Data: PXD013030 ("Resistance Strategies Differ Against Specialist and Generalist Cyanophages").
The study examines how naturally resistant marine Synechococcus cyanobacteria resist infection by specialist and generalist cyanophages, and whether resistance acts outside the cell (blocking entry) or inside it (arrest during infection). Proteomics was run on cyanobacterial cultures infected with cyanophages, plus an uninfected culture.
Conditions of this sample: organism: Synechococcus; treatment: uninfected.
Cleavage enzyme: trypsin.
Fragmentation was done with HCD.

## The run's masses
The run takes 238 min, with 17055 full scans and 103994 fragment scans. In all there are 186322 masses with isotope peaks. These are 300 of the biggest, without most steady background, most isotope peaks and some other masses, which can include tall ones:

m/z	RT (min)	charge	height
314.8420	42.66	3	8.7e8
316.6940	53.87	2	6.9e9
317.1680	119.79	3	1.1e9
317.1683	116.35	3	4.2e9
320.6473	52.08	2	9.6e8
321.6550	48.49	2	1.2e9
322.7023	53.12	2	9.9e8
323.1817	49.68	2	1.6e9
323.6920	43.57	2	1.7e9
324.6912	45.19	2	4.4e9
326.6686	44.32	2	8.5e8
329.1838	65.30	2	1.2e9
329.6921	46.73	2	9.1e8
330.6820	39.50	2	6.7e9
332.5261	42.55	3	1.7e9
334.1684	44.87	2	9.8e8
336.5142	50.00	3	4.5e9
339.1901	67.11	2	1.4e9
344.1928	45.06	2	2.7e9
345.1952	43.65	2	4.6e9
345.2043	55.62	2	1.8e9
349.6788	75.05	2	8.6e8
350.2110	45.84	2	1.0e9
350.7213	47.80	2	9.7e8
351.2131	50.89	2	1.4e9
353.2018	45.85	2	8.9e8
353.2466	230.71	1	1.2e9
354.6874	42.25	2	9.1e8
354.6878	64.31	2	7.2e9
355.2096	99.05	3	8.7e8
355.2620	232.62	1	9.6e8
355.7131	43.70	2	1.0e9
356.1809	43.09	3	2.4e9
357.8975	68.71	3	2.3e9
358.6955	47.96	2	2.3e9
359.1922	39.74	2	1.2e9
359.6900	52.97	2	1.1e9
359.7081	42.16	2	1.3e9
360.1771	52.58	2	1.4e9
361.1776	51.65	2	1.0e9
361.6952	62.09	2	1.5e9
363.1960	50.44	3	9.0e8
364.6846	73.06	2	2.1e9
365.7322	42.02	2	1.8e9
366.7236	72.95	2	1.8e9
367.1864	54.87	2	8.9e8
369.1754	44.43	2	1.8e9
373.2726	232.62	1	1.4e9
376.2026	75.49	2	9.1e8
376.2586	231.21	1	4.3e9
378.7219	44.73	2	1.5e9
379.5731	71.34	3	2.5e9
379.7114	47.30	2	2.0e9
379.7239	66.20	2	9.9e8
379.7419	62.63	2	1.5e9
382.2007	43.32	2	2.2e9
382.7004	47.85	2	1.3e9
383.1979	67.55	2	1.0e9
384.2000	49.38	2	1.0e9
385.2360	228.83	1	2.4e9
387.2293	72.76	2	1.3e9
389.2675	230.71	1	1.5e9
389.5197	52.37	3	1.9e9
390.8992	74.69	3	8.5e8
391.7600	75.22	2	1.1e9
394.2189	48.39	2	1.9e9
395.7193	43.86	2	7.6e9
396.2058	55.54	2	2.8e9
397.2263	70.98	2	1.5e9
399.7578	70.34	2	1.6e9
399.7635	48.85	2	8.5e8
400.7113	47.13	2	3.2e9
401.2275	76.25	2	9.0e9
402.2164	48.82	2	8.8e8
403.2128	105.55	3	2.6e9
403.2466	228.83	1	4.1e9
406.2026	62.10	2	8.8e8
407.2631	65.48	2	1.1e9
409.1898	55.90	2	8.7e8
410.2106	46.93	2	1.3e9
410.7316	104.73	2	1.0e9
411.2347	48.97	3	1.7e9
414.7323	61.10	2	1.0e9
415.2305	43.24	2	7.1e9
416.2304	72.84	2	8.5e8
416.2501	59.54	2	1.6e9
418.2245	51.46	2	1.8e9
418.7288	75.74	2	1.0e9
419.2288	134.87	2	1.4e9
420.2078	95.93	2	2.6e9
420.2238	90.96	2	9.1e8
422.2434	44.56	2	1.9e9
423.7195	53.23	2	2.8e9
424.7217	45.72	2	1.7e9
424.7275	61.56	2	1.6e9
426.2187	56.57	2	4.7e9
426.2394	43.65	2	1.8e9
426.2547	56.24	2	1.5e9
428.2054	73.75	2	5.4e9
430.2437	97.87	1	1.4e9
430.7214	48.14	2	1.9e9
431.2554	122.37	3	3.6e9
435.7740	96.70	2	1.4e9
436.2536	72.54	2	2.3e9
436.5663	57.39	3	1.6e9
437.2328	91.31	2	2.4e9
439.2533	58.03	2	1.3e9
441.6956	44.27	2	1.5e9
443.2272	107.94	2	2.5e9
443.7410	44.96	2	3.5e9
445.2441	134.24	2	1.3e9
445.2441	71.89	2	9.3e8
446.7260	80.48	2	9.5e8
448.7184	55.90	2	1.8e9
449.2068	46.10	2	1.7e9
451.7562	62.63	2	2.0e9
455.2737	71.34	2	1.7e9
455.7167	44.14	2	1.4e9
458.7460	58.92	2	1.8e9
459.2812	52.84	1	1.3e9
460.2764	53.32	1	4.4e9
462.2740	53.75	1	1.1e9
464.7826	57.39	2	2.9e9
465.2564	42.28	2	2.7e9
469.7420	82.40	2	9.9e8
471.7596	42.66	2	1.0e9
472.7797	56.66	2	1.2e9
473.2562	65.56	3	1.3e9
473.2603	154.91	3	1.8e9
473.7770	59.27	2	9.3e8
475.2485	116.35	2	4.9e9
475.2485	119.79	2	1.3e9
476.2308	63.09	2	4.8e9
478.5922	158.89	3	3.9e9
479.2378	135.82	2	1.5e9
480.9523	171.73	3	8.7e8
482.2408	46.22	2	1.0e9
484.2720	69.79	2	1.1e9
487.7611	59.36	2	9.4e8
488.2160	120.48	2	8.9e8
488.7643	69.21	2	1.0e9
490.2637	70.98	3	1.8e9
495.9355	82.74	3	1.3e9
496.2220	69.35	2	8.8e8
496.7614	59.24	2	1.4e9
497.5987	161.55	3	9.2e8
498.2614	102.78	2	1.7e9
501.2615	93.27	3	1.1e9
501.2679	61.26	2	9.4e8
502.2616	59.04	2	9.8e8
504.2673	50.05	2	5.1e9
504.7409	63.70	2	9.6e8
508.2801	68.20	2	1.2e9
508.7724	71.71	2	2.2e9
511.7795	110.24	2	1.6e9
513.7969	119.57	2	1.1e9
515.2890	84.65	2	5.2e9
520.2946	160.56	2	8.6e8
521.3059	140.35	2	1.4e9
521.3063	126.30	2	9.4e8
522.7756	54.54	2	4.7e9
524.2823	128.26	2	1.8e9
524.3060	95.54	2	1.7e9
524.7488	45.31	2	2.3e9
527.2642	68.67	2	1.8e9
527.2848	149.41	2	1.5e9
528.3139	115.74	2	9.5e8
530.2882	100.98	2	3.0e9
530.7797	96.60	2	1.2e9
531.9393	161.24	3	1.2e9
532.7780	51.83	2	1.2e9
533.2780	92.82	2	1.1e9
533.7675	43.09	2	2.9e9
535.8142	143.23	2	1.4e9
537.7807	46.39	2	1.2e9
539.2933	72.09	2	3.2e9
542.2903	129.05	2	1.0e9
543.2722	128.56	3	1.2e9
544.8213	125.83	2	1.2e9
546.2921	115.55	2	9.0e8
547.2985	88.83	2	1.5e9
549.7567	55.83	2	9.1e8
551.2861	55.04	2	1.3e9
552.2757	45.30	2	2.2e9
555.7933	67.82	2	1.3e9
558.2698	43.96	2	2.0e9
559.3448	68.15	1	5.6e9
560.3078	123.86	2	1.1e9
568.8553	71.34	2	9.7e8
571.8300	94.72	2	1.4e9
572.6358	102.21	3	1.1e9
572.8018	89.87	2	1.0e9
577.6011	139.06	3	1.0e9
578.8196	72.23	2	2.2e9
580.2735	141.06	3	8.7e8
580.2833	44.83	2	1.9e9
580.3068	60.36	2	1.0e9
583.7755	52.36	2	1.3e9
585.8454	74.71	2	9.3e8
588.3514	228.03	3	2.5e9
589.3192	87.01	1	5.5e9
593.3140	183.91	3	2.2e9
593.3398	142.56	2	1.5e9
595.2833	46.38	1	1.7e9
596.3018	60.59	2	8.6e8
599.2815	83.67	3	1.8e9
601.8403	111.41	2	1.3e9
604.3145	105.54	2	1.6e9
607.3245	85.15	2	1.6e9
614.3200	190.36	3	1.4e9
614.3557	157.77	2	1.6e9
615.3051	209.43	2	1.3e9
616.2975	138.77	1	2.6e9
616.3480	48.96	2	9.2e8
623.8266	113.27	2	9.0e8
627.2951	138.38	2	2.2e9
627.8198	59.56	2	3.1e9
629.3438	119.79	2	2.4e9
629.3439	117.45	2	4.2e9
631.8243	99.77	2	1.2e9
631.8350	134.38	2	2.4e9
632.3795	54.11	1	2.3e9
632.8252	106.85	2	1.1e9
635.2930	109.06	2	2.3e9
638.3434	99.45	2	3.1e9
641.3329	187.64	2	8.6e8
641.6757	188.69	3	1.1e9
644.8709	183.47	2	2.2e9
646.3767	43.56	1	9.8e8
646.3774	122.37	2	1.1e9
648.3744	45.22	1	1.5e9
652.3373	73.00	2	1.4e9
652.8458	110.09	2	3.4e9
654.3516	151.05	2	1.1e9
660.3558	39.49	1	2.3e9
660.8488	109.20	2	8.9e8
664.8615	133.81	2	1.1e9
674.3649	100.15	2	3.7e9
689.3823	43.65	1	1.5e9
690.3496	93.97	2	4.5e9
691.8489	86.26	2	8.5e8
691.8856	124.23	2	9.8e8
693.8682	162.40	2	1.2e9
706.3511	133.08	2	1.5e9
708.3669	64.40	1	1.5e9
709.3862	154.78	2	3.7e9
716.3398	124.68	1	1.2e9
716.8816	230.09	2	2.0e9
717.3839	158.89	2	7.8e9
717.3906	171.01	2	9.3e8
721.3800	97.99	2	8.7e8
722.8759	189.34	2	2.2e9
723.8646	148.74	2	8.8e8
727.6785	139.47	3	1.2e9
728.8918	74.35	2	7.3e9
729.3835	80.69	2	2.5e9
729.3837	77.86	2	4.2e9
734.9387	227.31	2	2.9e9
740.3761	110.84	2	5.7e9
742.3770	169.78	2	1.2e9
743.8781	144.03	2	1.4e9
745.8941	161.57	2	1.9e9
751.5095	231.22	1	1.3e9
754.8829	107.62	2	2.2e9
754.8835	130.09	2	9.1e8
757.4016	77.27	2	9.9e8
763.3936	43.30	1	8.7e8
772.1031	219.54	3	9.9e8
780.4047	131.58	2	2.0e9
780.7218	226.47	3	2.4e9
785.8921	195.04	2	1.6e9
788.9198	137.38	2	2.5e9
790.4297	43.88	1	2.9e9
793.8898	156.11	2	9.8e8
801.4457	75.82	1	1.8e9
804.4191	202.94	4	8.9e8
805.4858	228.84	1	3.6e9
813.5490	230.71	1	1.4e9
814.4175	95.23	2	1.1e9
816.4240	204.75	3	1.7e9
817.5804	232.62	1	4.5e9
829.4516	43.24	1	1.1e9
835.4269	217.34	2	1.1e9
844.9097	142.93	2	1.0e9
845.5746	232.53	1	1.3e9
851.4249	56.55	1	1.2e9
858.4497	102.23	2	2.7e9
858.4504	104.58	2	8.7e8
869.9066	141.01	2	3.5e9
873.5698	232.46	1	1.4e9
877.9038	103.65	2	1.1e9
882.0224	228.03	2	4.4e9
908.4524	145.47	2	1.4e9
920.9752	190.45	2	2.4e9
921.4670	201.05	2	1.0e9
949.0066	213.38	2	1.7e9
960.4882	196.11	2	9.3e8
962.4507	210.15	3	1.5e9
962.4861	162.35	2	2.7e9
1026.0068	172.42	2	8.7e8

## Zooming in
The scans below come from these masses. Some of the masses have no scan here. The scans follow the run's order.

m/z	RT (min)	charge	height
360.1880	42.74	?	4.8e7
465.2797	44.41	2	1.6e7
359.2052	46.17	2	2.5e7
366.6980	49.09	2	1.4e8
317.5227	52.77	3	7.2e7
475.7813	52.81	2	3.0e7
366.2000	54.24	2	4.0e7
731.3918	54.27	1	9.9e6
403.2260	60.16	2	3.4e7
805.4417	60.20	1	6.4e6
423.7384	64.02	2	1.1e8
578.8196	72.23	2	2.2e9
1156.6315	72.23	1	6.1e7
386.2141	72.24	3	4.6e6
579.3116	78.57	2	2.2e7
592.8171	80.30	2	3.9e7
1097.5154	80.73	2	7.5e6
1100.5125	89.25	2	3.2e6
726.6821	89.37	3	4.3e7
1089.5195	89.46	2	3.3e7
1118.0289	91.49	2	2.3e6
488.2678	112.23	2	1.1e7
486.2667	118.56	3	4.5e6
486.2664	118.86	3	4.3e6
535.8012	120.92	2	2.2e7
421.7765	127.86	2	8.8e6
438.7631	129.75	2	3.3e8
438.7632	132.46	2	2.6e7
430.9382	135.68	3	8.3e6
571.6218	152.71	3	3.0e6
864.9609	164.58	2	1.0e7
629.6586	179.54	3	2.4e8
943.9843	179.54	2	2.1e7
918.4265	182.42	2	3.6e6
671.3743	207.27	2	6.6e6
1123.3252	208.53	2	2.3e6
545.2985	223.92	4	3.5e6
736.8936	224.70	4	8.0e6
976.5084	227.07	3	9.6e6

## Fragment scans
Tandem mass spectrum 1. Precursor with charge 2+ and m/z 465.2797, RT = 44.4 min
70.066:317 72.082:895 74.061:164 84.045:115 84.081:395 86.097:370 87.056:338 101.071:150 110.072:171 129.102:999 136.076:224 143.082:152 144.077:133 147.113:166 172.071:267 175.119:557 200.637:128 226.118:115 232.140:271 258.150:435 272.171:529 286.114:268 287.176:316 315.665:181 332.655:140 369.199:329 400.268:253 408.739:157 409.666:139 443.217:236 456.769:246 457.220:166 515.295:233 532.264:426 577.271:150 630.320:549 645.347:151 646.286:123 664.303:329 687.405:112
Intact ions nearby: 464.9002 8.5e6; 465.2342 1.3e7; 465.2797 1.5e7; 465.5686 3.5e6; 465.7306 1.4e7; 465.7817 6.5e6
Hits:
1. IKDELRR (prob. 45%)
2. other (prob. 55%)
Fragment matches:
| m/z | ion |
|---|---|
| 84.045 | immonium E-H2O |
| 84.081 | immonium K-NH3 |
| 86.097 | immonium L/I |
| 175.119 | y1 |
| 287.176 | y4++ |
| 408.739 | y6++ |
| 456.769 | p-NH3++ |

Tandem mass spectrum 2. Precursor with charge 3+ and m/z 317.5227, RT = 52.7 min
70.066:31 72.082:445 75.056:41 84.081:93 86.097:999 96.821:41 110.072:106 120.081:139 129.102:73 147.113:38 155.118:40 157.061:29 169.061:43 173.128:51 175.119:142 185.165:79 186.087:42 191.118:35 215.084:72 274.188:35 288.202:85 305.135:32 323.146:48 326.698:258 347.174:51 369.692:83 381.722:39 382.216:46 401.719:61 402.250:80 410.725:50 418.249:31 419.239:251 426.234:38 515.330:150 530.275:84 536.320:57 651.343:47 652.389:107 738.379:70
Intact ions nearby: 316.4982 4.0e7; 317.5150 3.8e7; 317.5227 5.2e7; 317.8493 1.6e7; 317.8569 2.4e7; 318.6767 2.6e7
Hits:
1. LGQHLQVR (prob. 99%)
Fragment matches:
| m/z | ion |
|---|---|
| 72.082 | immonium V |
| 86.097 | immonium L/I |
| 110.072 | immonium H |
| 175.119 | y1 |
| 186.087 | int GQ |
| 274.188 | y2 |
| 323.146 | int GQH |
| 326.698 | y5++ |
| 382.216 | y6-NH3++ |
| 402.250 | y3 |
| 410.725 | y7-NH3++ |
| 419.239 | y7++ |
| 515.330 | y4 |
| 652.389 | y5 |

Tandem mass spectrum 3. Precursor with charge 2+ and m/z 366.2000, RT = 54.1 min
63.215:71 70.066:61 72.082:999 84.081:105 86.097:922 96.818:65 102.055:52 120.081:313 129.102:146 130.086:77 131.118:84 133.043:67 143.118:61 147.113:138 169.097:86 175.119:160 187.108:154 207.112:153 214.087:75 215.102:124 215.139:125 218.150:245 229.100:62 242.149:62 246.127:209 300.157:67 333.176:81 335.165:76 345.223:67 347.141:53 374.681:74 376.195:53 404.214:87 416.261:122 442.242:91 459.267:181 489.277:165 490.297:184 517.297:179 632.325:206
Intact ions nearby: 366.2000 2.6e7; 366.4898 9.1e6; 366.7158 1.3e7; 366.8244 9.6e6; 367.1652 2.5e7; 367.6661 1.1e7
Hits:
1. VDLADAK (prob. 99%)
Fragment matches:
| m/z | ion |
|---|---|
| 72.082 | immonium V |
| 84.081 | immonium K-NH3 |
| 86.097 | immonium L/I |
| 129.102 | y1-H2O |
| 130.086 | y1-NH3 |
| 147.113 | y1 |
| 187.108 | a2 |
| 215.102 | b2 |
| 218.150 | y2 |
| 300.157 | int DLA |
| 333.176 | y3 |
| 404.214 | y4 |
| 517.297 | y5 |
| 632.325 | y6 |

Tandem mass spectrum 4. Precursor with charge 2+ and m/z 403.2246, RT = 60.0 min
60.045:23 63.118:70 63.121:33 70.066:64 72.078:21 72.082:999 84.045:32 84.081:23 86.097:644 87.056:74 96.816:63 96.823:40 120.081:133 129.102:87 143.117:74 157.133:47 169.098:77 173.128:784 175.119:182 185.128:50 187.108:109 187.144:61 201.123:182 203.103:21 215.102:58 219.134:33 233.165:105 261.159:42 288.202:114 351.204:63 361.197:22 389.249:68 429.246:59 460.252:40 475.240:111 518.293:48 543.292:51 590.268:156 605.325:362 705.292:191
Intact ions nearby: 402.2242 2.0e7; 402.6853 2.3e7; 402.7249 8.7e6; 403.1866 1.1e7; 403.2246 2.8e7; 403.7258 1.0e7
Hits:
1. SLSETIR (prob. 99%)
Fragment matches:
| m/z | ion |
|---|---|
| 60.045 | a1 |
| 84.045 | immonium E-H2O |
| 86.097 | immonium L/I |
| 173.128 | a2 |
| 175.119 | y1 |
| 201.123 | b2 |
| 288.202 | y2 |
| 389.249 | y3 |
| 518.293 | y4 |
| 605.325 | y5 |

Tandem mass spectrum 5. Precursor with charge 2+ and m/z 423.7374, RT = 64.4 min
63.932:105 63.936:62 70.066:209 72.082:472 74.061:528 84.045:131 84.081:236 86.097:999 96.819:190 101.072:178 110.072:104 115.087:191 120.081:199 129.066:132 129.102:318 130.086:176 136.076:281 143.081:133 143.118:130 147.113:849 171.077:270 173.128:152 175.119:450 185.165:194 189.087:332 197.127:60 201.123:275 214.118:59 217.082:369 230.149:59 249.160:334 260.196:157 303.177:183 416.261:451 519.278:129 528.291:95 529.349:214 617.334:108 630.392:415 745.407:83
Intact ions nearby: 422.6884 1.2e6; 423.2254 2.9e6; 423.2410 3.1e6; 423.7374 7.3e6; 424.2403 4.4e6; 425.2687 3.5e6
Hits:
1. TDTLLQR (prob. 99%)
Fragment matches:
| m/z | ion |
|---|---|
| 74.061 | a1 |
| 84.045 | immonium Q-NH3 |
| 86.097 | immonium L/I |
| 101.072 | immonium Q |
| 175.119 | y1 |
| 189.087 | a2 |
| 217.082 | b2 |
| 303.177 | y2 |
| 416.261 | y3 |
| 529.349 | y4 |
| 630.392 | y5 |

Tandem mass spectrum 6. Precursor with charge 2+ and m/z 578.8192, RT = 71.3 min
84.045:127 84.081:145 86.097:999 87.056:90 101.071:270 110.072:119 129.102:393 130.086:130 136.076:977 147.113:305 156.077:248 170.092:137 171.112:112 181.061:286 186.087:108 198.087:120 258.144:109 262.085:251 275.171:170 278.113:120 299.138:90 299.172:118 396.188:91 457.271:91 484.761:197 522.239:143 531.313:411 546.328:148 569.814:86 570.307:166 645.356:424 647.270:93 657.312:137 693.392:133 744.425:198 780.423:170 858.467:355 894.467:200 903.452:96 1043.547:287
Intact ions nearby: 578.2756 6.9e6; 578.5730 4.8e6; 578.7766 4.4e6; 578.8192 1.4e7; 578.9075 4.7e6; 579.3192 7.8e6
Hits:
1. IGQNVNPSSIK (prob. 99%)
Fragment matches:
| m/z | ion |
|---|---|
| 84.045 | immonium Q-NH3 |
| 84.081 | immonium K-NH3 |
| 86.097 | immonium L/I |
| 87.056 | immonium N |
| 101.071 | immonium Q |
| 129.102 | y1-H2O |
| 130.086 | y1-NH3 |
| 147.113 | y1 |
| 171.112 | b2 |
| 186.087 | int GQ |
| 299.172 | b3 |
| 396.188 | b4-NH3 |
| 484.761 | y9-H2O++ |
| 531.313 | y5 |
| 569.814 | p-H2O++ |
| 570.307 | p-NH3++ |
| 645.356 | y6 |
| 744.425 | y7 |
| 858.467 | y8 |
| 1043.547 | y10 |
Probably co-isolated: NM[Oxidation]NSFSAIQK, 2+, precursor 578.28. Ions: b2 262.085, y2 275.171, y5 546.328, y6 693.392, y7 780.423, y8 894.467

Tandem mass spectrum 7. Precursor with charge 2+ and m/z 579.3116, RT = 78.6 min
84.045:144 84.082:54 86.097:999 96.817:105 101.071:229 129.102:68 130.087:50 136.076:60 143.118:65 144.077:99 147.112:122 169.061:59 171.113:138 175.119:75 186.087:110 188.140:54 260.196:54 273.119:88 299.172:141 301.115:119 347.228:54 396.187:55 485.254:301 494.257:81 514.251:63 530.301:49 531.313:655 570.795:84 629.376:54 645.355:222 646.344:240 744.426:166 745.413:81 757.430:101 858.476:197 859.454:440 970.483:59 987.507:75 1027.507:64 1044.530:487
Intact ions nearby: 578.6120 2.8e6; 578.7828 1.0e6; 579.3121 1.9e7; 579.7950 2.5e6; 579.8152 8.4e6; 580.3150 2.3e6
Compared with scan 6, the neutral mass is about 0.98 Da heavier. The peaks in common include scan 6's b2, b3, y1, y5, y6 and y7. Moved by the same mass: that scan's y8 to 859.454, y10 to 1044.530.
Hits:
1. IGQN[Deamidated]VNPSSIK (prob. 65%)
2. IGQNVN[Deamidated]PSSIK (prob. 35%)
Positional isomers that this scan does not fully resolve.
Fragment matches, assuming the first:
| m/z | ion |
|---|---|
| 84.045 | immonium Q-NH3 |
| 84.082 | immonium K-NH3 |
| 86.097 | immonium L/I |
| 101.071 | immonium Q |
| 129.102 | y1-H2O |
| 130.087 | y1-NH3 |
| 143.118 | a2 |
| 147.112 | y1 |
| 171.113 | b2 |
| 186.087 | int GQ |
| 260.196 | y2 |
| 299.172 | b3 |
| 301.115 | int GQN[Deamidated] |
| 347.228 | y3 |
| 396.187 | b4-H2O |
| 485.254 | y9-H2O++ |
| 494.257 | y9++ |
| 514.251 | y10-NH3++ |
| 531.313 | y5 |
| 570.795 | p-NH3++ |
| 645.355 | y6 |
| 744.426 | y7 |
| 859.454 | y8 |
| 970.483 | y9-NH3 |
| 987.507 | y9 |
| 1027.507 | y10-NH3 |
| 1044.530 | y10 |

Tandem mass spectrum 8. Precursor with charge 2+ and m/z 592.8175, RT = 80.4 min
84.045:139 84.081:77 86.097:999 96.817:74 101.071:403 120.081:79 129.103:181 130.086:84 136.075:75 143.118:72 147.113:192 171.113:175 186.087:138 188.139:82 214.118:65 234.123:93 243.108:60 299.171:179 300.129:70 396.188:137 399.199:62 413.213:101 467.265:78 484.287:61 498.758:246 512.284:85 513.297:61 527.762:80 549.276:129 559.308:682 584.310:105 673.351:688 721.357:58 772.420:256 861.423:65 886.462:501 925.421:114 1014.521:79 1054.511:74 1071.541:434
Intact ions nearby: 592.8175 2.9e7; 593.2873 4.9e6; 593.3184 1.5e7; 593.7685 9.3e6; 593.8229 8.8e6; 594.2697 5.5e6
Hits:
1. IGQNVNPS[Formyl]SIK (prob. 45%)
2. IGQNVNPSS[Formyl]IK (prob. 45%)
Positional isomers that this scan does not fully resolve.
Fragment matches, assuming the first:
| m/z | ion |
|---|---|
| 84.045 | immonium Q-NH3 |
| 84.081 | immonium K-NH3 |
| 86.097 | immonium L/I |
| 101.071 | immonium Q |
| 129.103 | y1-H2O |
| 130.086 | y1-NH3 |
| 143.118 | a2 |
| 147.113 | y1 |
| 171.113 | b2 |
| 186.087 | int GQ |
| 214.118 | int NV |
| 243.108 | int QN |
| 299.171 | b3 |
| 300.129 | int GQN |
| 396.188 | b4-NH3 |
| 399.199 | int GQNV |
| 413.213 | b4 |
| 484.287 | a5 |
| 498.758 | y9-H2O++ |
| 512.284 | b5 |
| 527.762 | y10-NH3++ |
| 559.308 | y5 |
| 673.351 | y6 |
| 772.420 | y7 |
| 886.462 | y8 |
| 1014.521 | y9 |
| 1054.511 | y10-NH3 |
| 1071.541 | y10 |

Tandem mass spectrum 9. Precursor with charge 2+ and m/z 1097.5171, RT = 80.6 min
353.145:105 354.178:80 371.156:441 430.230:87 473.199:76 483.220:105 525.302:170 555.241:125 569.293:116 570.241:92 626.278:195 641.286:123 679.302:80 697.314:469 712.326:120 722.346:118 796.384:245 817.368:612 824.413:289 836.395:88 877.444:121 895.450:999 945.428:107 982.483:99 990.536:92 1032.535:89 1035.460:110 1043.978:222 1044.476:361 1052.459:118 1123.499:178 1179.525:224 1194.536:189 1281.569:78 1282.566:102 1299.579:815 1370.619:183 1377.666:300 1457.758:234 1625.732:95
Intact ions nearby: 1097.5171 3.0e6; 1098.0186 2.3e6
Hits:
1. VVPGSEP[Oxidation]AAAPQEQPAANSEAAS (prob. 30%)
2. VVP[Oxidation]GSEPAAAPQEQPAANSEAAS (prob. 5%)
3. other (prob. 65%)
Positional isomers that this scan does not fully resolve.
Fragment matches, assuming the first:
| m/z | ion |
|---|---|
| 354.178 | int PAAN |
| 371.156 | int PGSE |
| 483.220 | int PQEQ |
| 555.241 | int PGSEP[Oxidation]A |
| 569.293 | b6 |
| 817.368 | y9 |
| 824.413 | b9 |
| 877.444 | b10-H2O |
| 895.450 | b10 |
| 945.428 | y10 |
| 1281.569 | y13-H2O |
| 1282.566 | y13-H2O 13C |
| 1299.579 | y13 |
| 1370.619 | y14 |
| 1377.666 | b14 |
| 1625.732 | y17 |

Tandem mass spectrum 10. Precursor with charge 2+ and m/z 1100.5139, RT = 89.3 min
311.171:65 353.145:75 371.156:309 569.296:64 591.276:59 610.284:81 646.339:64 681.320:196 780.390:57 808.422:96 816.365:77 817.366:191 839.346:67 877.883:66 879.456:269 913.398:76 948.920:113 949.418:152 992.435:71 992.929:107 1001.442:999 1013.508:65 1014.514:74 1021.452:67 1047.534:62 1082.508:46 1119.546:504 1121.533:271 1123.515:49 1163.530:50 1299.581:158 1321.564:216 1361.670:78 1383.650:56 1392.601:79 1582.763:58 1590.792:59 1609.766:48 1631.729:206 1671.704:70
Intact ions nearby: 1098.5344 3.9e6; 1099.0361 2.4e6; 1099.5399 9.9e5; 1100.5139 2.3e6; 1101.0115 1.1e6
Hits:
1. VVPGSEPAAAPQEQPAANSEAAS plus a sodium ion in place of a proton (+21.982 Da), site not determined (prob. 40%)
2. other (prob. 60%)
Fragment matches:
| m/z | ion |
|---|---|
| 311.171 | int PAAA |
| 371.156 | int PGSE |
| 569.296 | b6 |
| 808.422 | b9 |
| 839.346 | y9 |
| 879.456 | b10 |
| 1321.564 | y13 |
| 1361.670 | b14 |
| 1392.601 | y14 |
| 1631.729 | y17 |

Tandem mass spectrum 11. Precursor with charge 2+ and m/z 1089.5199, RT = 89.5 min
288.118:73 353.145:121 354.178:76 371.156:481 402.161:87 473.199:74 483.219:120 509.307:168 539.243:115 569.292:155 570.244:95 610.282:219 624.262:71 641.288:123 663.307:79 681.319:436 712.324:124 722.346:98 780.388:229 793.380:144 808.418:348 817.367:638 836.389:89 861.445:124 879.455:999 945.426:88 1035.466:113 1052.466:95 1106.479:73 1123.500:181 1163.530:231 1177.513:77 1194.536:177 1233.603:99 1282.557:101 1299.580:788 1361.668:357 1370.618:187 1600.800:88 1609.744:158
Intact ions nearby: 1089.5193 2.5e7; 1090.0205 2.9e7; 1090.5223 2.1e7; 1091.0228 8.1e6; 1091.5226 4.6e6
Hits:
1. VVPGSEPAAAPQEQPAANSEAAS (prob. 90%)
Fragment matches:
| m/z | ion |
|---|---|
| 288.118 | int SEA |
| 354.178 | int PAAN |
| 371.156 | int PGSE |
| 402.161 | int ANSE |
| 483.219 | int PQEQ |
| 539.243 | int PGSEPA |
| 569.292 | b6 |
| 808.418 | b9 |
| 817.367 | y9 |
| 861.445 | b10-H2O |
| 879.455 | b10 |
| 945.426 | y10 |
| 1233.603 | b13 |
| 1282.557 | y13-NH3 |
| 1299.580 | y13 |
| 1361.668 | b14 |
| 1370.618 | y14 |
| 1600.800 | b17 |
| 1609.744 | y17 |

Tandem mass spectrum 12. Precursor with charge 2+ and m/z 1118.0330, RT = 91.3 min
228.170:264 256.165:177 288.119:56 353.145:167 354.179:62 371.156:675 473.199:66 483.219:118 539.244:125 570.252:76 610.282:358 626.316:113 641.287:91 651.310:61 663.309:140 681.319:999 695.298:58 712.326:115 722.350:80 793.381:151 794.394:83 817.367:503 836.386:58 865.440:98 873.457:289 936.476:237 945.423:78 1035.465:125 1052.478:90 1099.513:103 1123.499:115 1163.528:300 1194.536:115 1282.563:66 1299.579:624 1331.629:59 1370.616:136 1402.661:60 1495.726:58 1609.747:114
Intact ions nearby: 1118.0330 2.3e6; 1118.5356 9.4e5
Hits:
1. [Carbamidomethyl]-VVPGSEPAAAPQEQPAANSEAAS (prob. 35%)
2. other (prob. 65%)
Fragment matches:
| m/z | ion |
|---|---|
| 228.170 | a2 |
| 256.165 | b2 |
| 288.119 | int SEA |
| 354.179 | int PAAN |
| 371.156 | int PGSE |
| 483.219 | int PQEQ |
| 539.244 | int PGSEPA |
| 570.252 | int PAANSE |
| 626.316 | b6 |
| 651.310 | int PQEQPA |
| 817.367 | y9 |
| 865.440 | b9 |
| 936.476 | b10 |
| 945.423 | y10 |
| 1282.563 | y13-NH3 |
| 1299.579 | y13 |
| 1370.616 | y14 |
| 1609.747 | y17 |

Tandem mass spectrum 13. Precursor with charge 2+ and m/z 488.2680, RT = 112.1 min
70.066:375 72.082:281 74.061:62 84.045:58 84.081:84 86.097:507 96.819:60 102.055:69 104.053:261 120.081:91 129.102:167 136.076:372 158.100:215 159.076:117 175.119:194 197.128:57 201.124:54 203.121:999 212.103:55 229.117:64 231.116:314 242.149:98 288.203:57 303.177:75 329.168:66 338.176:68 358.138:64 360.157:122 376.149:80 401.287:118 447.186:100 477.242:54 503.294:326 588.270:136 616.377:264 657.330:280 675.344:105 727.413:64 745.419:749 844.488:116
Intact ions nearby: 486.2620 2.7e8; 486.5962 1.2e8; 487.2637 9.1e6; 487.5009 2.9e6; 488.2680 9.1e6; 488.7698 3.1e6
Hits:
1. MVEISLQR (prob. 99%)
Fragment matches:
| m/z | ion |
|---|---|
| 72.082 | immonium V |
| 84.045 | immonium E-H2O |
| 86.097 | immonium L/I |
| 102.055 | immonium E |
| 104.053 | immonium M |
| 175.119 | y1 |
| 201.124 | int IS |
| 203.121 | a2 |
| 229.117 | int VE |
| 231.116 | b2 |
| 242.149 | int LQ |
| 303.177 | y2 |
| 360.157 | b3 |
| 503.294 | y4 |
| 616.377 | y5 |
| 727.413 | y6-H2O |
| 745.419 | y6 |
| 844.488 | y7 |

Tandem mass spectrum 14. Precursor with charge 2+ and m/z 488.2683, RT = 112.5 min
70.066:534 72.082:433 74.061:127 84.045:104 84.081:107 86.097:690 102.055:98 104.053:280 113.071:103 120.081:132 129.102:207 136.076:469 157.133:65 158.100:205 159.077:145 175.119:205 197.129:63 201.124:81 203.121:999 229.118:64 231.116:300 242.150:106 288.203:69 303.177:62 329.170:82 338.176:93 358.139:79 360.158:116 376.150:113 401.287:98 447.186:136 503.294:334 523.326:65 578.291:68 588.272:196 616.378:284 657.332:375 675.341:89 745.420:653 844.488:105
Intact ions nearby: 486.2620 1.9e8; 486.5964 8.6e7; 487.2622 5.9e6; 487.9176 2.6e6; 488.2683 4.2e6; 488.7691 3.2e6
The same precursor as scan 13 and at about the same time. Recurring here: that scan's b2, b3, y1, y2, y4, y5, y6 and y7.
Hits:
1. MVEISLQR (prob. 99%)
Fragment matches:
| m/z | ion |
|---|---|
| 72.082 | immonium V |
| 84.045 | immonium E-H2O |
| 86.097 | immonium L/I |
| 102.055 | immonium E |
| 104.053 | immonium M |
| 175.119 | y1 |
| 201.124 | int IS |
| 203.121 | a2 |
| 229.118 | int VE |
| 231.116 | b2 |
| 242.150 | int LQ |
| 303.177 | y2 |
| 360.158 | b3 |
| 503.294 | y4 |
| 616.378 | y5 |
| 745.420 | y6 |
| 844.488 | y7 |

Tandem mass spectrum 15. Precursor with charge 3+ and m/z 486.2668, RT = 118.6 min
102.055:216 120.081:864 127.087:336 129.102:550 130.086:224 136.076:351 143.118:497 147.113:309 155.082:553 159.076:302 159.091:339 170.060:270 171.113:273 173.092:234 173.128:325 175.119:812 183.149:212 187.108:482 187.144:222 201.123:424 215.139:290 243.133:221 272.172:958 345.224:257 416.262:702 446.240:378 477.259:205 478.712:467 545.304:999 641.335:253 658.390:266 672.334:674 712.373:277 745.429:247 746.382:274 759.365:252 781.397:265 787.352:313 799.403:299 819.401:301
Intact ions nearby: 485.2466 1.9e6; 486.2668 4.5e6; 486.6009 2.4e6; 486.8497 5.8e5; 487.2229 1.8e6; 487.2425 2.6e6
Hits:
1. GRQELGASLEAAVR (prob. 99%)
Fragment matches:
| m/z | ion |
|---|---|
| 102.055 | immonium E |
| 175.119 | y1 |
| 345.224 | y3 |
| 416.262 | y4 |
| 545.304 | y5 |
| 641.335 | b6 |
| 658.390 | y6 |
| 712.373 | b7 |
| 781.397 | b8-H2O |
| 799.403 | b8 |

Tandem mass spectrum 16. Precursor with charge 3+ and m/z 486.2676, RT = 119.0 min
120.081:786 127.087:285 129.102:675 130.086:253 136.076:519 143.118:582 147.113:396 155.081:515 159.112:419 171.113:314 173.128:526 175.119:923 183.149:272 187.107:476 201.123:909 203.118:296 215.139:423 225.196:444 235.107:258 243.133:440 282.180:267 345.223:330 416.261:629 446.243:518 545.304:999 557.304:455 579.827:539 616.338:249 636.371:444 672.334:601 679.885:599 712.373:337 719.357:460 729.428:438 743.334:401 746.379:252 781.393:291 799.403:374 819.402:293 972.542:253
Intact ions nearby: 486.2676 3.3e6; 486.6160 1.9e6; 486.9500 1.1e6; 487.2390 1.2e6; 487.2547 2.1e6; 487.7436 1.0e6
The same precursor as scan 15 and at about the same time. Shared peaks include scan 15's b7, b8, y1, y3, y4 and y5.
Hits:
1. GRQELGASLEAAVR (prob. 90%)
Fragment matches:
| m/z | ion |
|---|---|
| 175.119 | y1 |
| 345.223 | y3 |
| 416.261 | y4 |
| 545.304 | y5 |
| 712.373 | b7 |
| 781.393 | b8-H2O |
| 799.403 | b8 |

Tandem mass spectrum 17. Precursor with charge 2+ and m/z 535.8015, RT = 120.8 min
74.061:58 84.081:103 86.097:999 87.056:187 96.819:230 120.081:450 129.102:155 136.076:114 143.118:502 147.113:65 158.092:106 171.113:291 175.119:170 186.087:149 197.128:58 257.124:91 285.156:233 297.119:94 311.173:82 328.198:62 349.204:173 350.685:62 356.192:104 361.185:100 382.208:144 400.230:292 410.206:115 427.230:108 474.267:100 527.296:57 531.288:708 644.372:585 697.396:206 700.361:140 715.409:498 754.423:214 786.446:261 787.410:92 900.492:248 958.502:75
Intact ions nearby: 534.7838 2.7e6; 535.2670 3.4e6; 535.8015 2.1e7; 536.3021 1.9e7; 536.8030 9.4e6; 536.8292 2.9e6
Hits:
1. GLNAALGLGER (prob. 99%)
Fragment matches:
| m/z | ion |
|---|---|
| 86.097 | immonium L/I |
| 87.056 | immonium N |
| 143.118 | a2 |
| 158.092 | y1-NH3 |
| 171.113 | b2 |
| 175.119 | y1 |
| 186.087 | int NA |
| 257.124 | int NAA |
| 285.156 | b3 |
| 328.198 | a4 |
| 349.204 | y7-H2O++ |
| 356.192 | b4 |
| 361.185 | y3 |
| 410.206 | b5-NH3 |
| 427.230 | b5 |
| 474.267 | y4 |
| 531.288 | y5 |
| 644.372 | y6 |
| 697.396 | y7-H2O |
| 715.409 | y7 |
| 786.446 | y8 |
| 900.492 | y9 |

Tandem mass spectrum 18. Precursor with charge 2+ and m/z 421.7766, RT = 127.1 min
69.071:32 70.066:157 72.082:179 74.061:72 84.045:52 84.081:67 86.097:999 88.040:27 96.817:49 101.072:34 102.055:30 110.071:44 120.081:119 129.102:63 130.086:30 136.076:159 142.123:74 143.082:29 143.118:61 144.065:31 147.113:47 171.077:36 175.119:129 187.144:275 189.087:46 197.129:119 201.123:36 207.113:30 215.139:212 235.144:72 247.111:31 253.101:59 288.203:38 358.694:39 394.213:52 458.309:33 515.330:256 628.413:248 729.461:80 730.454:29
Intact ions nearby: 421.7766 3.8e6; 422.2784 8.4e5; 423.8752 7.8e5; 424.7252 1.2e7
Hits:
1. ITLGAVIR (prob. 99%)
Fragment matches:
| m/z | ion |
|---|---|
| 72.082 | immonium V |
| 74.061 | immonium T |
| 86.097 | immonium L/I |
| 175.119 | y1 |
| 187.144 | a2 |
| 197.129 | b2-H2O |
| 215.139 | b2 |
| 288.203 | y2 |
| 458.309 | y4 |
| 515.330 | y5 |
| 628.413 | y6 |
| 729.461 | y7 |

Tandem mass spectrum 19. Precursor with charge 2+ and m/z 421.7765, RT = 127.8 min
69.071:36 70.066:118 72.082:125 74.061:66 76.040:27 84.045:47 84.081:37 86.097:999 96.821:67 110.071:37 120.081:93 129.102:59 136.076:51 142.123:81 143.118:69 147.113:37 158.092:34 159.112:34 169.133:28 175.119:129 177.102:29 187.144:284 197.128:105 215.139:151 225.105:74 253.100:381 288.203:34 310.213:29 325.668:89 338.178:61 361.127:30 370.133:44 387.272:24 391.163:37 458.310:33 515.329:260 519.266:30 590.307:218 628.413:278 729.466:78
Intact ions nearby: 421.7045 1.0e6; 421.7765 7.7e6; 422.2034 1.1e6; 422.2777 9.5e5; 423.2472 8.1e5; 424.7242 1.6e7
Same precursor as scan 18. The peaks in common include that scan's b2, y1, y2, y4, y5, y6 and y7.
Hits:
1. ITLGAVIR (prob. 99%)
Fragment matches:
| m/z | ion |
|---|---|
| 72.082 | immonium V |
| 74.061 | immonium T |
| 86.097 | immonium L/I |
| 158.092 | y1-NH3 |
| 175.119 | y1 |
| 187.144 | a2 |
| 197.128 | b2-H2O |
| 215.139 | b2 |
| 288.203 | y2 |
| 310.213 | b3-H2O |
| 387.272 | y3 |
| 458.310 | y4 |
| 515.329 | y5 |
| 628.413 | y6 |
| 729.466 | y7 |

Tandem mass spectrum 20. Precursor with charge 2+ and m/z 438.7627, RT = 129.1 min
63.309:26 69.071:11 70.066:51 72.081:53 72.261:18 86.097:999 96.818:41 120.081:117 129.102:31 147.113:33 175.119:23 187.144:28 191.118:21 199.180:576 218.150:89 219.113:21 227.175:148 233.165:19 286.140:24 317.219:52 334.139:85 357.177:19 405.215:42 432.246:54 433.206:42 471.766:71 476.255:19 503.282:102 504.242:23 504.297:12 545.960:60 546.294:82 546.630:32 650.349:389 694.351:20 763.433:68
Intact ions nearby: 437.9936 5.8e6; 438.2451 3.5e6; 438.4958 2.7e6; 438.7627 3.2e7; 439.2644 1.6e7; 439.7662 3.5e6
Hits:
1. LLFADVAK (prob. 99%)
Fragment matches:
| m/z | ion |
|---|---|
| 72.081 | immonium V |
| 86.097 | immonium L/I |
| 120.081 | immonium F |
| 129.102 | y1-H2O |
| 147.113 | y1 |
| 191.118 | int FA-CO |
| 199.180 | a2 |
| 218.150 | y2 |
| 219.113 | int FA |
| 227.175 | b2 |
| 286.140 | int ADV |
| 317.219 | y3 |
| 334.139 | int FAD |
| 357.177 | int ADVA |
| 432.246 | y4 |
| 433.206 | int FADV |
| 503.282 | y5 |
| 650.349 | y6 |
| 763.433 | y7 |

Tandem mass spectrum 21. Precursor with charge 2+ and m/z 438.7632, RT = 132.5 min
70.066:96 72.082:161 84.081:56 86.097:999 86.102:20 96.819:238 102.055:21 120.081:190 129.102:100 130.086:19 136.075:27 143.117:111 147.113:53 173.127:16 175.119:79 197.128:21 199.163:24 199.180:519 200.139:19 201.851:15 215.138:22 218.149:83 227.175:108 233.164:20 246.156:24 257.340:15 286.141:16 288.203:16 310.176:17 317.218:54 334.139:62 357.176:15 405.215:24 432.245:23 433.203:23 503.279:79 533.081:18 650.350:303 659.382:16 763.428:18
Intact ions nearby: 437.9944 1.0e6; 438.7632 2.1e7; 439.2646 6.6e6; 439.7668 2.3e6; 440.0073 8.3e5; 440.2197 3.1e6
The same precursor as scan 20, but 3 min later. Shared peaks include scan 20's b2, y1, y2, y3, y4, y5, y6 and y7.
Hits:
1. LLFADVAK (prob. 99%)
Fragment matches:
| m/z | ion |
|---|---|
| 72.082 | immonium V |
| 84.081 | immonium K-NH3 |
| 86.097 | immonium L/I |
| 120.081 | immonium F |
| 129.102 | y1-H2O |
| 130.086 | y1-NH3 |
| 147.113 | y1 |
| 199.180 | a2 |
| 200.139 | y2-H2O |
| 218.149 | y2 |
| 227.175 | b2 |
| 286.141 | int ADV |
| 317.218 | y3 |
| 334.139 | int FAD |
| 357.176 | int ADVA |
| 432.245 | y4 |
| 503.279 | y5 |
| 650.350 | y6 |
| 659.382 | b6 |
| 763.428 | y7 |

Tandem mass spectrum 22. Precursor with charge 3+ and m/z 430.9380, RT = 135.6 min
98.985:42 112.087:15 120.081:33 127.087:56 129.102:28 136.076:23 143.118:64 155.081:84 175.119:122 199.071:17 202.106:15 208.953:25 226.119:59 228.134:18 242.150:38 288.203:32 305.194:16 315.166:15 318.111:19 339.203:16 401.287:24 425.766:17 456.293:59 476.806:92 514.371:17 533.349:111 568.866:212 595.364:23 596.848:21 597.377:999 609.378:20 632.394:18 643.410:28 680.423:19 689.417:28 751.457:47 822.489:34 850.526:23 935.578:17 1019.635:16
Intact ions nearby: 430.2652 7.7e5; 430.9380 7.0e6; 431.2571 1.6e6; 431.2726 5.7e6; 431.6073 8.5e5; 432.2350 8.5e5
Hits:
1. PGALLNIRPALR (prob. 99%)
Fragment matches:
| m/z | ion |
|---|---|
| 112.087 | immonium R-NH3 |
| 127.087 | a2 |
| 155.081 | b2 |
| 175.119 | y1 |
| 226.119 | b3 |
| 228.134 | int LN |
| 242.150 | int GAL |
| 288.203 | y2 |
| 339.203 | b4 |
| 456.293 | y4 |
| 476.806 | y8++ |
| 533.349 | y9++ |
| 568.866 | y10++ |
| 595.364 | y5-NH3 |
| 597.377 | y11++ |
| 822.489 | y7-NH3 |
| 935.578 | y8-NH3 |

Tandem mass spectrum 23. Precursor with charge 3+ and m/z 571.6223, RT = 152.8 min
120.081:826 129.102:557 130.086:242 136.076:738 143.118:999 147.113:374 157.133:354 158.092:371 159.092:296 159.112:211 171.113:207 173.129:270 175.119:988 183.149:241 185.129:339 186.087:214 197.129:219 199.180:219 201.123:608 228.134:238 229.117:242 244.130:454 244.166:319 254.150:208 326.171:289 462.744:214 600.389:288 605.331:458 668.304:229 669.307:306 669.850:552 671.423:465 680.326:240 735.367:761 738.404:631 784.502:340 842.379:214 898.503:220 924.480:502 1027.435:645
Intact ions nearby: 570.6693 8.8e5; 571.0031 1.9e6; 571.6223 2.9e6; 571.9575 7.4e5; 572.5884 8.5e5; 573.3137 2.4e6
Hits:
1. SGVMEATLWGHQLQR (prob. 90%)
Fragment matches:
| m/z | ion |
|---|---|
| 158.092 | y1-NH3 |
| 159.092 | immonium W |
| 175.119 | y1 |
| 244.130 | b3 |
| 462.744 | y7++ |
| 605.331 | y10++ |
| 669.850 | y11++ |
| 735.367 | y12++ |
| 738.404 | y6 |
| 924.480 | y7 |

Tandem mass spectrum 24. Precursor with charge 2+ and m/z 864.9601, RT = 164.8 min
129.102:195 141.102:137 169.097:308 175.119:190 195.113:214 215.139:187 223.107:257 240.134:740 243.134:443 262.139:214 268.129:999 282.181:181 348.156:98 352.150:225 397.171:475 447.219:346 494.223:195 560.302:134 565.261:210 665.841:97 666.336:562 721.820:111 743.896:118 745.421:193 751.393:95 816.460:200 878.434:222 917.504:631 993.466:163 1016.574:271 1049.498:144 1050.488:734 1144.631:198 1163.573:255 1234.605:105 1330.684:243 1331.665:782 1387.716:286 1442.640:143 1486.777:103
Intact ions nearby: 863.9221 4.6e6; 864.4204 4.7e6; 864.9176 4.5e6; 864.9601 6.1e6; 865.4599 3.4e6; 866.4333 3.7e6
Hits:
1. IEVGGEQVTASQLLER (prob. 99%)
Fragment matches:
| m/z | ion |
|---|---|
| 175.119 | y1 |
| 215.139 | a2 |
| 243.134 | b2 |
| 743.896 | y14++ |
| 745.421 | y6 |
| 816.460 | y7 |
| 917.504 | y8 |
| 1016.574 | y9 |
| 1144.631 | y10 |
| 1330.684 | y12 |
| 1387.716 | y13 |
| 1486.777 | y14 |

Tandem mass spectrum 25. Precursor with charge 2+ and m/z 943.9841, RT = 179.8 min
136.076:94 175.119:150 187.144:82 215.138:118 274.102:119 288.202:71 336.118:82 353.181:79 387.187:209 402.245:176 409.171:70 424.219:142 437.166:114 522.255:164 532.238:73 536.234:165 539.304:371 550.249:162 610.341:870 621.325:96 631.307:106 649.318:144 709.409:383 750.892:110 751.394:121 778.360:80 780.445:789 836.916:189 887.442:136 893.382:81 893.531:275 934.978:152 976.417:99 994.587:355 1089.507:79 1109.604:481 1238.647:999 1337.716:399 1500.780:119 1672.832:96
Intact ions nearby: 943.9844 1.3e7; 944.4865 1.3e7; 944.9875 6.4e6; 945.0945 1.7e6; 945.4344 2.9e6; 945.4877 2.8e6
Hits:
1. LTGDYVEDTIAVAHNLR (prob. 99%)
Fragment matches:
| m/z | ion |
|---|---|
| 136.076 | immonium Y |
| 175.119 | y1 |
| 187.144 | a2 |
| 215.138 | b2 |
| 274.102 | int TGD |
| 288.202 | y2 |
| 336.118 | int GDY |
| 387.187 | b4 |
| 402.245 | y3 |
| 437.166 | int TGDY |
| 522.255 | a5 |
| 532.238 | b5-H2O |
| 539.304 | y4 |
| 550.249 | b5 |
| 610.341 | y5 |
| 621.325 | a6 |
| 631.307 | b6-H2O |
| 649.318 | b6 |
| 709.409 | y6 |
| 750.892 | y13++ |
| 751.394 | y13++ 13C |
| 778.360 | b7 |
| 780.445 | y7 |
| 836.916 | y15++ |
| 887.442 | y16++ |
| 893.382 | b8 |
| 893.531 | y8 |
| 934.978 | p-H2O++ |
| 976.417 | b9-H2O |
| 1089.507 | b10-H2O |
| 1109.604 | y10 |
| 1238.647 | y11 |
| 1337.716 | y12 |
| 1500.780 | y13 |
| 1672.832 | y15 |

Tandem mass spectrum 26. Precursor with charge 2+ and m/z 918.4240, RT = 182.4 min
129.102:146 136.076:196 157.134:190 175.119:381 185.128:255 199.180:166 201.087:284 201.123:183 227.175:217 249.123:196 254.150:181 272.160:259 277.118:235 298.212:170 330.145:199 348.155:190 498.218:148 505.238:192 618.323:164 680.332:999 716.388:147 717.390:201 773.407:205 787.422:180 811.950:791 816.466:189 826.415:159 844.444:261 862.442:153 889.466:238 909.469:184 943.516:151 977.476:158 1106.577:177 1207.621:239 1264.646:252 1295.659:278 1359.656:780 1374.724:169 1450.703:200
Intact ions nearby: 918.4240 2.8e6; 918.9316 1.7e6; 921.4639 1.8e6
Hits:
1. EFAEPGDLDQALEM[Oxidation]VR (prob. 90%)
Fragment matches:
| m/z | ion |
|---|---|
| 175.119 | y1 |
| 249.123 | a2 |
| 277.118 | b2 |
| 330.145 | b3-H2O |
| 348.155 | b3 |
| 498.218 | int PGDLD |
| 680.332 | y12++ |
| 862.442 | y7 |
| 977.476 | y8 |
| 1295.659 | y12-CH4SO |
| 1359.656 | y12 |

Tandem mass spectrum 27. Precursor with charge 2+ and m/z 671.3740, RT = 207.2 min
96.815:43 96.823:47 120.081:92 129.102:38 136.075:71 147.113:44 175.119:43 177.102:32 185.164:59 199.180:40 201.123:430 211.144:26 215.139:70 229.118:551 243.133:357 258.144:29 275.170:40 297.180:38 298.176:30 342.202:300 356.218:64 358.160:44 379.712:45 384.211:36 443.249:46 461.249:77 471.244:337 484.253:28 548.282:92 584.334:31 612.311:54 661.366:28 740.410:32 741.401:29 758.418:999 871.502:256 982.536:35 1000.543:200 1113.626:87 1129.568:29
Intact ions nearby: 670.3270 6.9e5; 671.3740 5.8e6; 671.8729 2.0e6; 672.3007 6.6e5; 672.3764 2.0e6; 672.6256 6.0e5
Hits:
1. DLLEIPLSWQK (prob. 99%)
Fragment matches:
| m/z | ion |
|---|---|
| 129.102 | y1-H2O |
| 147.113 | y1 |
| 201.123 | a2 |
| 211.144 | int IP |
| 215.139 | int LE-CO |
| 229.118 | b2 |
| 243.133 | int LE |
| 258.144 | y2-NH3 |
| 275.170 | y2 |
| 298.176 | int PLS |
| 342.202 | b3 |
| 356.218 | int LLE |
| 379.712 | y6++ |
| 443.249 | a4 |
| 461.249 | y3 |
| 471.244 | b4 |
| 484.253 | int PLSW |
| 548.282 | y4 |
| 584.334 | b5 |
| 612.311 | int PLSWQ |
| 661.366 | y5 |
| 740.410 | y6-H2O |
| 758.418 | y6 |
| 871.502 | y7 |
| 982.536 | y8-H2O |
| 1000.543 | y8 |
| 1113.626 | y9 |

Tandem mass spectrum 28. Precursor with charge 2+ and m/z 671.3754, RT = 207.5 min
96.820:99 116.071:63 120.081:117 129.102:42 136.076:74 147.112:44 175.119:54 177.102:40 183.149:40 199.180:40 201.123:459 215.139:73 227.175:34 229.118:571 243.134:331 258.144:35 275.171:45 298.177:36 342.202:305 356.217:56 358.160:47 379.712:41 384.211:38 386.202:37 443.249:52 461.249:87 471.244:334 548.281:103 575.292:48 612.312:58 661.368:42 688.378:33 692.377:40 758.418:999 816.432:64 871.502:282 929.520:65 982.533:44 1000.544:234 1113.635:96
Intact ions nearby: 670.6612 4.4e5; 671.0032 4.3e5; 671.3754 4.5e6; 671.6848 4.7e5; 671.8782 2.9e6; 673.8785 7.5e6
Same precursor as scan 27 and at about the same time. Shared peaks include scan 27's y3, y4, y5, y6, y6++, y7, y8 and y9.
Hits:
1. DLLEIPLSWQK (prob. 99%)
Fragment matches:
| m/z | ion |
|---|---|
| 129.102 | y1-H2O |
| 147.112 | y1 |
| 199.180 | int LL-CO |
| 201.123 | a2 |
| 215.139 | int LE-CO |
| 227.175 | int LL |
| 229.118 | b2 |
| 243.134 | int LE |
| 258.144 | y2-NH3 |
| 275.171 | y2 |
| 298.177 | int PLS |
| 342.202 | b3 |
| 356.217 | int LLE |
| 379.712 | y6++ |
| 443.249 | a4 |
| 461.249 | y3 |
| 471.244 | b4 |
| 548.281 | y4 |
| 612.312 | int PLSWQ |
| 661.368 | y5 |
| 758.418 | y6 |
| 871.502 | y7 |
| 982.533 | y8-H2O |
| 1000.544 | y8 |
| 1113.635 | y9 |

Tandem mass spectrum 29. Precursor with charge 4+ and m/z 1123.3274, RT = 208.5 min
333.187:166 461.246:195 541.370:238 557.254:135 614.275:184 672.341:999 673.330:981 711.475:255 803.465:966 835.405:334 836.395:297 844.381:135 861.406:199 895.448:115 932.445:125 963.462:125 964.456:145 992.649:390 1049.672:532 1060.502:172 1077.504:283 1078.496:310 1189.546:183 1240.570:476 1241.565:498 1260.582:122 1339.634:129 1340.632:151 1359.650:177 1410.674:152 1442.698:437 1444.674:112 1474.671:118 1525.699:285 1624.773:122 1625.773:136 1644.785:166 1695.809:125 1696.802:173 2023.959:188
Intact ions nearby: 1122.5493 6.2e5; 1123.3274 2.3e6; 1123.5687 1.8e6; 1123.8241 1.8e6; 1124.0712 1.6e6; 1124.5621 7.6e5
Hits: no confident match

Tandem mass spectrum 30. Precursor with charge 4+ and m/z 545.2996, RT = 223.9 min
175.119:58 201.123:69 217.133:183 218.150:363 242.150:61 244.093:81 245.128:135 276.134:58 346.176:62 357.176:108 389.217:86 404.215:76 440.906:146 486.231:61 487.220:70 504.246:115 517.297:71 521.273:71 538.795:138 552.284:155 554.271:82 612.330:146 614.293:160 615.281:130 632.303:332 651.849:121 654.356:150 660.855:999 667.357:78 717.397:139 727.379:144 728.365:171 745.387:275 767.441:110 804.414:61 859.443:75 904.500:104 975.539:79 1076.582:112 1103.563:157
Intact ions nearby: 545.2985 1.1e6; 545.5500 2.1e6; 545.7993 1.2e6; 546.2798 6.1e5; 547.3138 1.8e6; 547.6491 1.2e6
Hits:
1. QFLDQILPFTAHLHLADAK (prob. 99%)
Fragment matches:
| m/z | ion |
|---|---|
| 201.123 | y2-NH3 |
| 217.133 | int PF-CO |
| 218.150 | y2 |
| 242.150 | int QI |
| 244.093 | int DQ |
| 245.128 | int PF |
| 276.134 | b2 |
| 346.176 | int PFT |
| 357.176 | int LDQ |
| 389.217 | b3 |
| 404.215 | y4 |
| 440.906 | y12+++ |
| 486.231 | b4-H2O |
| 487.220 | b4-NH3 |
| 504.246 | b4 |
| 517.297 | y5 |
| 538.795 | y10++ |
| 554.271 | int PFTAH |
| 612.330 | y11++ |
| 614.293 | b5-H2O |
| 615.281 | b5-NH3 |
| 632.303 | b5 |
| 651.849 | y12-H2O++ |
| 654.356 | y6 |
| 660.855 | y12++ |
| 667.357 | int PFTAHL |
| 717.397 | y13++ |
| 727.379 | b6-H2O |
| 728.365 | b6-NH3 |
| 745.387 | b6 |
| 767.441 | y7 |
| 904.500 | y8 |
| 975.539 | y9 |
| 1076.582 | y10 |

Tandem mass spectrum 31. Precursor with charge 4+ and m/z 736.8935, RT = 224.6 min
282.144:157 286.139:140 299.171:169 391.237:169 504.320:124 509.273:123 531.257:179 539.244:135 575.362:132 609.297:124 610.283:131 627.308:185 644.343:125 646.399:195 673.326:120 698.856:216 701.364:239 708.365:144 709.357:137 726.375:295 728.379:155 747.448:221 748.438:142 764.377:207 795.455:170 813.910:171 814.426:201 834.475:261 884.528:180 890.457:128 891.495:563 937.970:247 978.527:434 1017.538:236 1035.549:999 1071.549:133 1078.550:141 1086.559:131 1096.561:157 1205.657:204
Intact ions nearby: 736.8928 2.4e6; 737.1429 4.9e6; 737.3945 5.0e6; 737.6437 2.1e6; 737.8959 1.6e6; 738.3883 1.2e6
Hits:
1. QAVADAAVEQIKDGMVLGLGSGSTAALMIK (prob. 99%)
Fragment matches:
| m/z | ion |
|---|---|
| 282.144 | b3-NH3 |
| 286.139 | int VAD |
| 299.171 | b3 |
| 391.237 | y3 |
| 504.320 | y4 |
| 509.273 | y11-H2O++ |
| 539.244 | b6-NH3 |
| 575.362 | y5 |
| 609.297 | b7-H2O |
| 610.283 | b7-NH3 |
| 627.308 | b7 |
| 646.399 | y6 |
| 698.856 | b14++ |
| 708.365 | b8-H2O |
| 709.357 | b8-NH3 |
| 726.375 | b8 |
| 747.448 | y7 |
| 764.377 | b15++ |
| 813.910 | b16++ |
| 834.475 | y8 |
| 890.457 | b18-NH3++ |
| 891.495 | y9 |
| 978.527 | y10 |
| 1017.538 | y11-H2O |
| 1035.549 | y11 |
| 1078.550 | b11-H2O |
| 1096.561 | b11 |
| 1205.657 | y13 |

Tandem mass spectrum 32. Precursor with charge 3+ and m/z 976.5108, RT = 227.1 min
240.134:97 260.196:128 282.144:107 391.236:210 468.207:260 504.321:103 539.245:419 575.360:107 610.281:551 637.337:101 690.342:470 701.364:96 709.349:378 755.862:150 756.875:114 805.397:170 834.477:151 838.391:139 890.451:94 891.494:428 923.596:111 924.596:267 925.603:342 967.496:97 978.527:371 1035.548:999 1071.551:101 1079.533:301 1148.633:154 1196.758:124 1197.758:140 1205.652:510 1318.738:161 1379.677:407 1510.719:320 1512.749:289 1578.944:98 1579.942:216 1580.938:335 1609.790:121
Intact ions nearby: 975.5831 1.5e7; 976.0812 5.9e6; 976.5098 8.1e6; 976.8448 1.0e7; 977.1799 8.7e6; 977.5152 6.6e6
Compared with scan 31, the neutral mass is about 17.03 Da lighter. The peaks in common include that scan's y3, y4, y5, y8, y9, y10, y11 and y13. Shifted by that mass, divided by the ion's charge: scan 31's b3 to 282.144, b7 to 610.281, b8 to 709.349, b11 to 1079.533, b14++ to 690.342.
Hits:
1. [Gln->pyro-Glu]-QAVADAAVEQIKDGMVLGLGSGSTAALMIK (prob. 99%)
Fragment matches:
| m/z | ion |
|---|---|
| 260.196 | y2 |
| 282.144 | b3 |
| 391.236 | y3 |
| 468.207 | b5 |
| 504.321 | y4 |
| 539.245 | b6 |
| 575.360 | y5 |
| 610.281 | b7 |
| 690.342 | b14++ |
| 709.349 | b8 |
| 755.862 | b15++ |
| 805.397 | b16++ |
| 834.477 | y8 |
| 838.391 | b9 |
| 890.451 | b18++ |
| 891.494 | y9 |
| 978.527 | y10 |
| 1035.548 | y11 |
| 1079.533 | b11 |
| 1148.633 | y12 |
| 1205.652 | y13 |
| 1318.738 | y14 |
| 1379.677 | b14 |
| 1510.719 | b15 |
| 1609.790 | b16 |

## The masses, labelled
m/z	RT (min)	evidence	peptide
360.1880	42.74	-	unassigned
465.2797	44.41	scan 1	IKDELRR (only a guess)
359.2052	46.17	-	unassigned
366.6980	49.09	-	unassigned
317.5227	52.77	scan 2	LGQHLQVR
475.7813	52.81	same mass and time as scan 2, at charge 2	LGQHLQVR
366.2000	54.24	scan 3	VDLADAK
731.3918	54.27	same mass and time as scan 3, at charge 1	VDLADAK
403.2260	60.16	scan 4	SLSETIR
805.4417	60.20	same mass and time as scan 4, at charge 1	SLSETIR
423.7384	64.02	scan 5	TDTLLQR
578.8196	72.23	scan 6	IGQNVNPSSIK
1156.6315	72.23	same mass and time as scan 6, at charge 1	IGQNVNPSSIK
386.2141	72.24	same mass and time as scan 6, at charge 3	IGQNVNPSSIK
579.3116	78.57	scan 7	IGQN[Deamidated]VNPSSIK (site uncertain)
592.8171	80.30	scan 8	IGQNVNPS[Formyl]SIK (site uncertain)
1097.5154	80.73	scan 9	VVPGSEP[Oxidation]AAAPQEQPAANSEAAS (only a guess)
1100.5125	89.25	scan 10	VVPGSEPAAAPQEQPAANSEAAS and a sodium ion in place of a proton (+21.982 Da), position not fixed by the fragments (only a guess)
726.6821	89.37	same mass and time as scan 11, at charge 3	VVPGSEPAAAPQEQPAANSEAAS
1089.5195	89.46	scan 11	VVPGSEPAAAPQEQPAANSEAAS
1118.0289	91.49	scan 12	[Carbamidomethyl]-VVPGSEPAAAPQEQPAANSEAAS (only a guess)
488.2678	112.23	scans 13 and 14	MVEISLQR
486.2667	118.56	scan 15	GRQELGASLEAAVR
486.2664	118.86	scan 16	GRQELGASLEAAVR
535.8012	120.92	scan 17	GLNAALGLGER
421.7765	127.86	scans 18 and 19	ITLGAVIR
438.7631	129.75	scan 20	LLFADVAK
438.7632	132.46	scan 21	LLFADVAK
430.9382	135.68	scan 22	PGALLNIRPALR
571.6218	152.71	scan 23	SGVMEATLWGHQLQR
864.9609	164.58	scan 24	IEVGGEQVTASQLLER
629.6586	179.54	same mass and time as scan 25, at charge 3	LTGDYVEDTIAVAHNLR
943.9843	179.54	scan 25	LTGDYVEDTIAVAHNLR
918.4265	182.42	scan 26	EFAEPGDLDQALEM[Oxidation]VR
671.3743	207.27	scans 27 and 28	DLLEIPLSWQK
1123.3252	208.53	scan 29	unassigned
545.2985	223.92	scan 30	QFLDQILPFTAHLHLADAK
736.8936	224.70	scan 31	QAVADAAVEQIKDGMVLGLGSGSTAALMIK
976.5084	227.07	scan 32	[Gln->pyro-Glu]-QAVADAAVEQIKDGMVLGLGSGSTAALMIK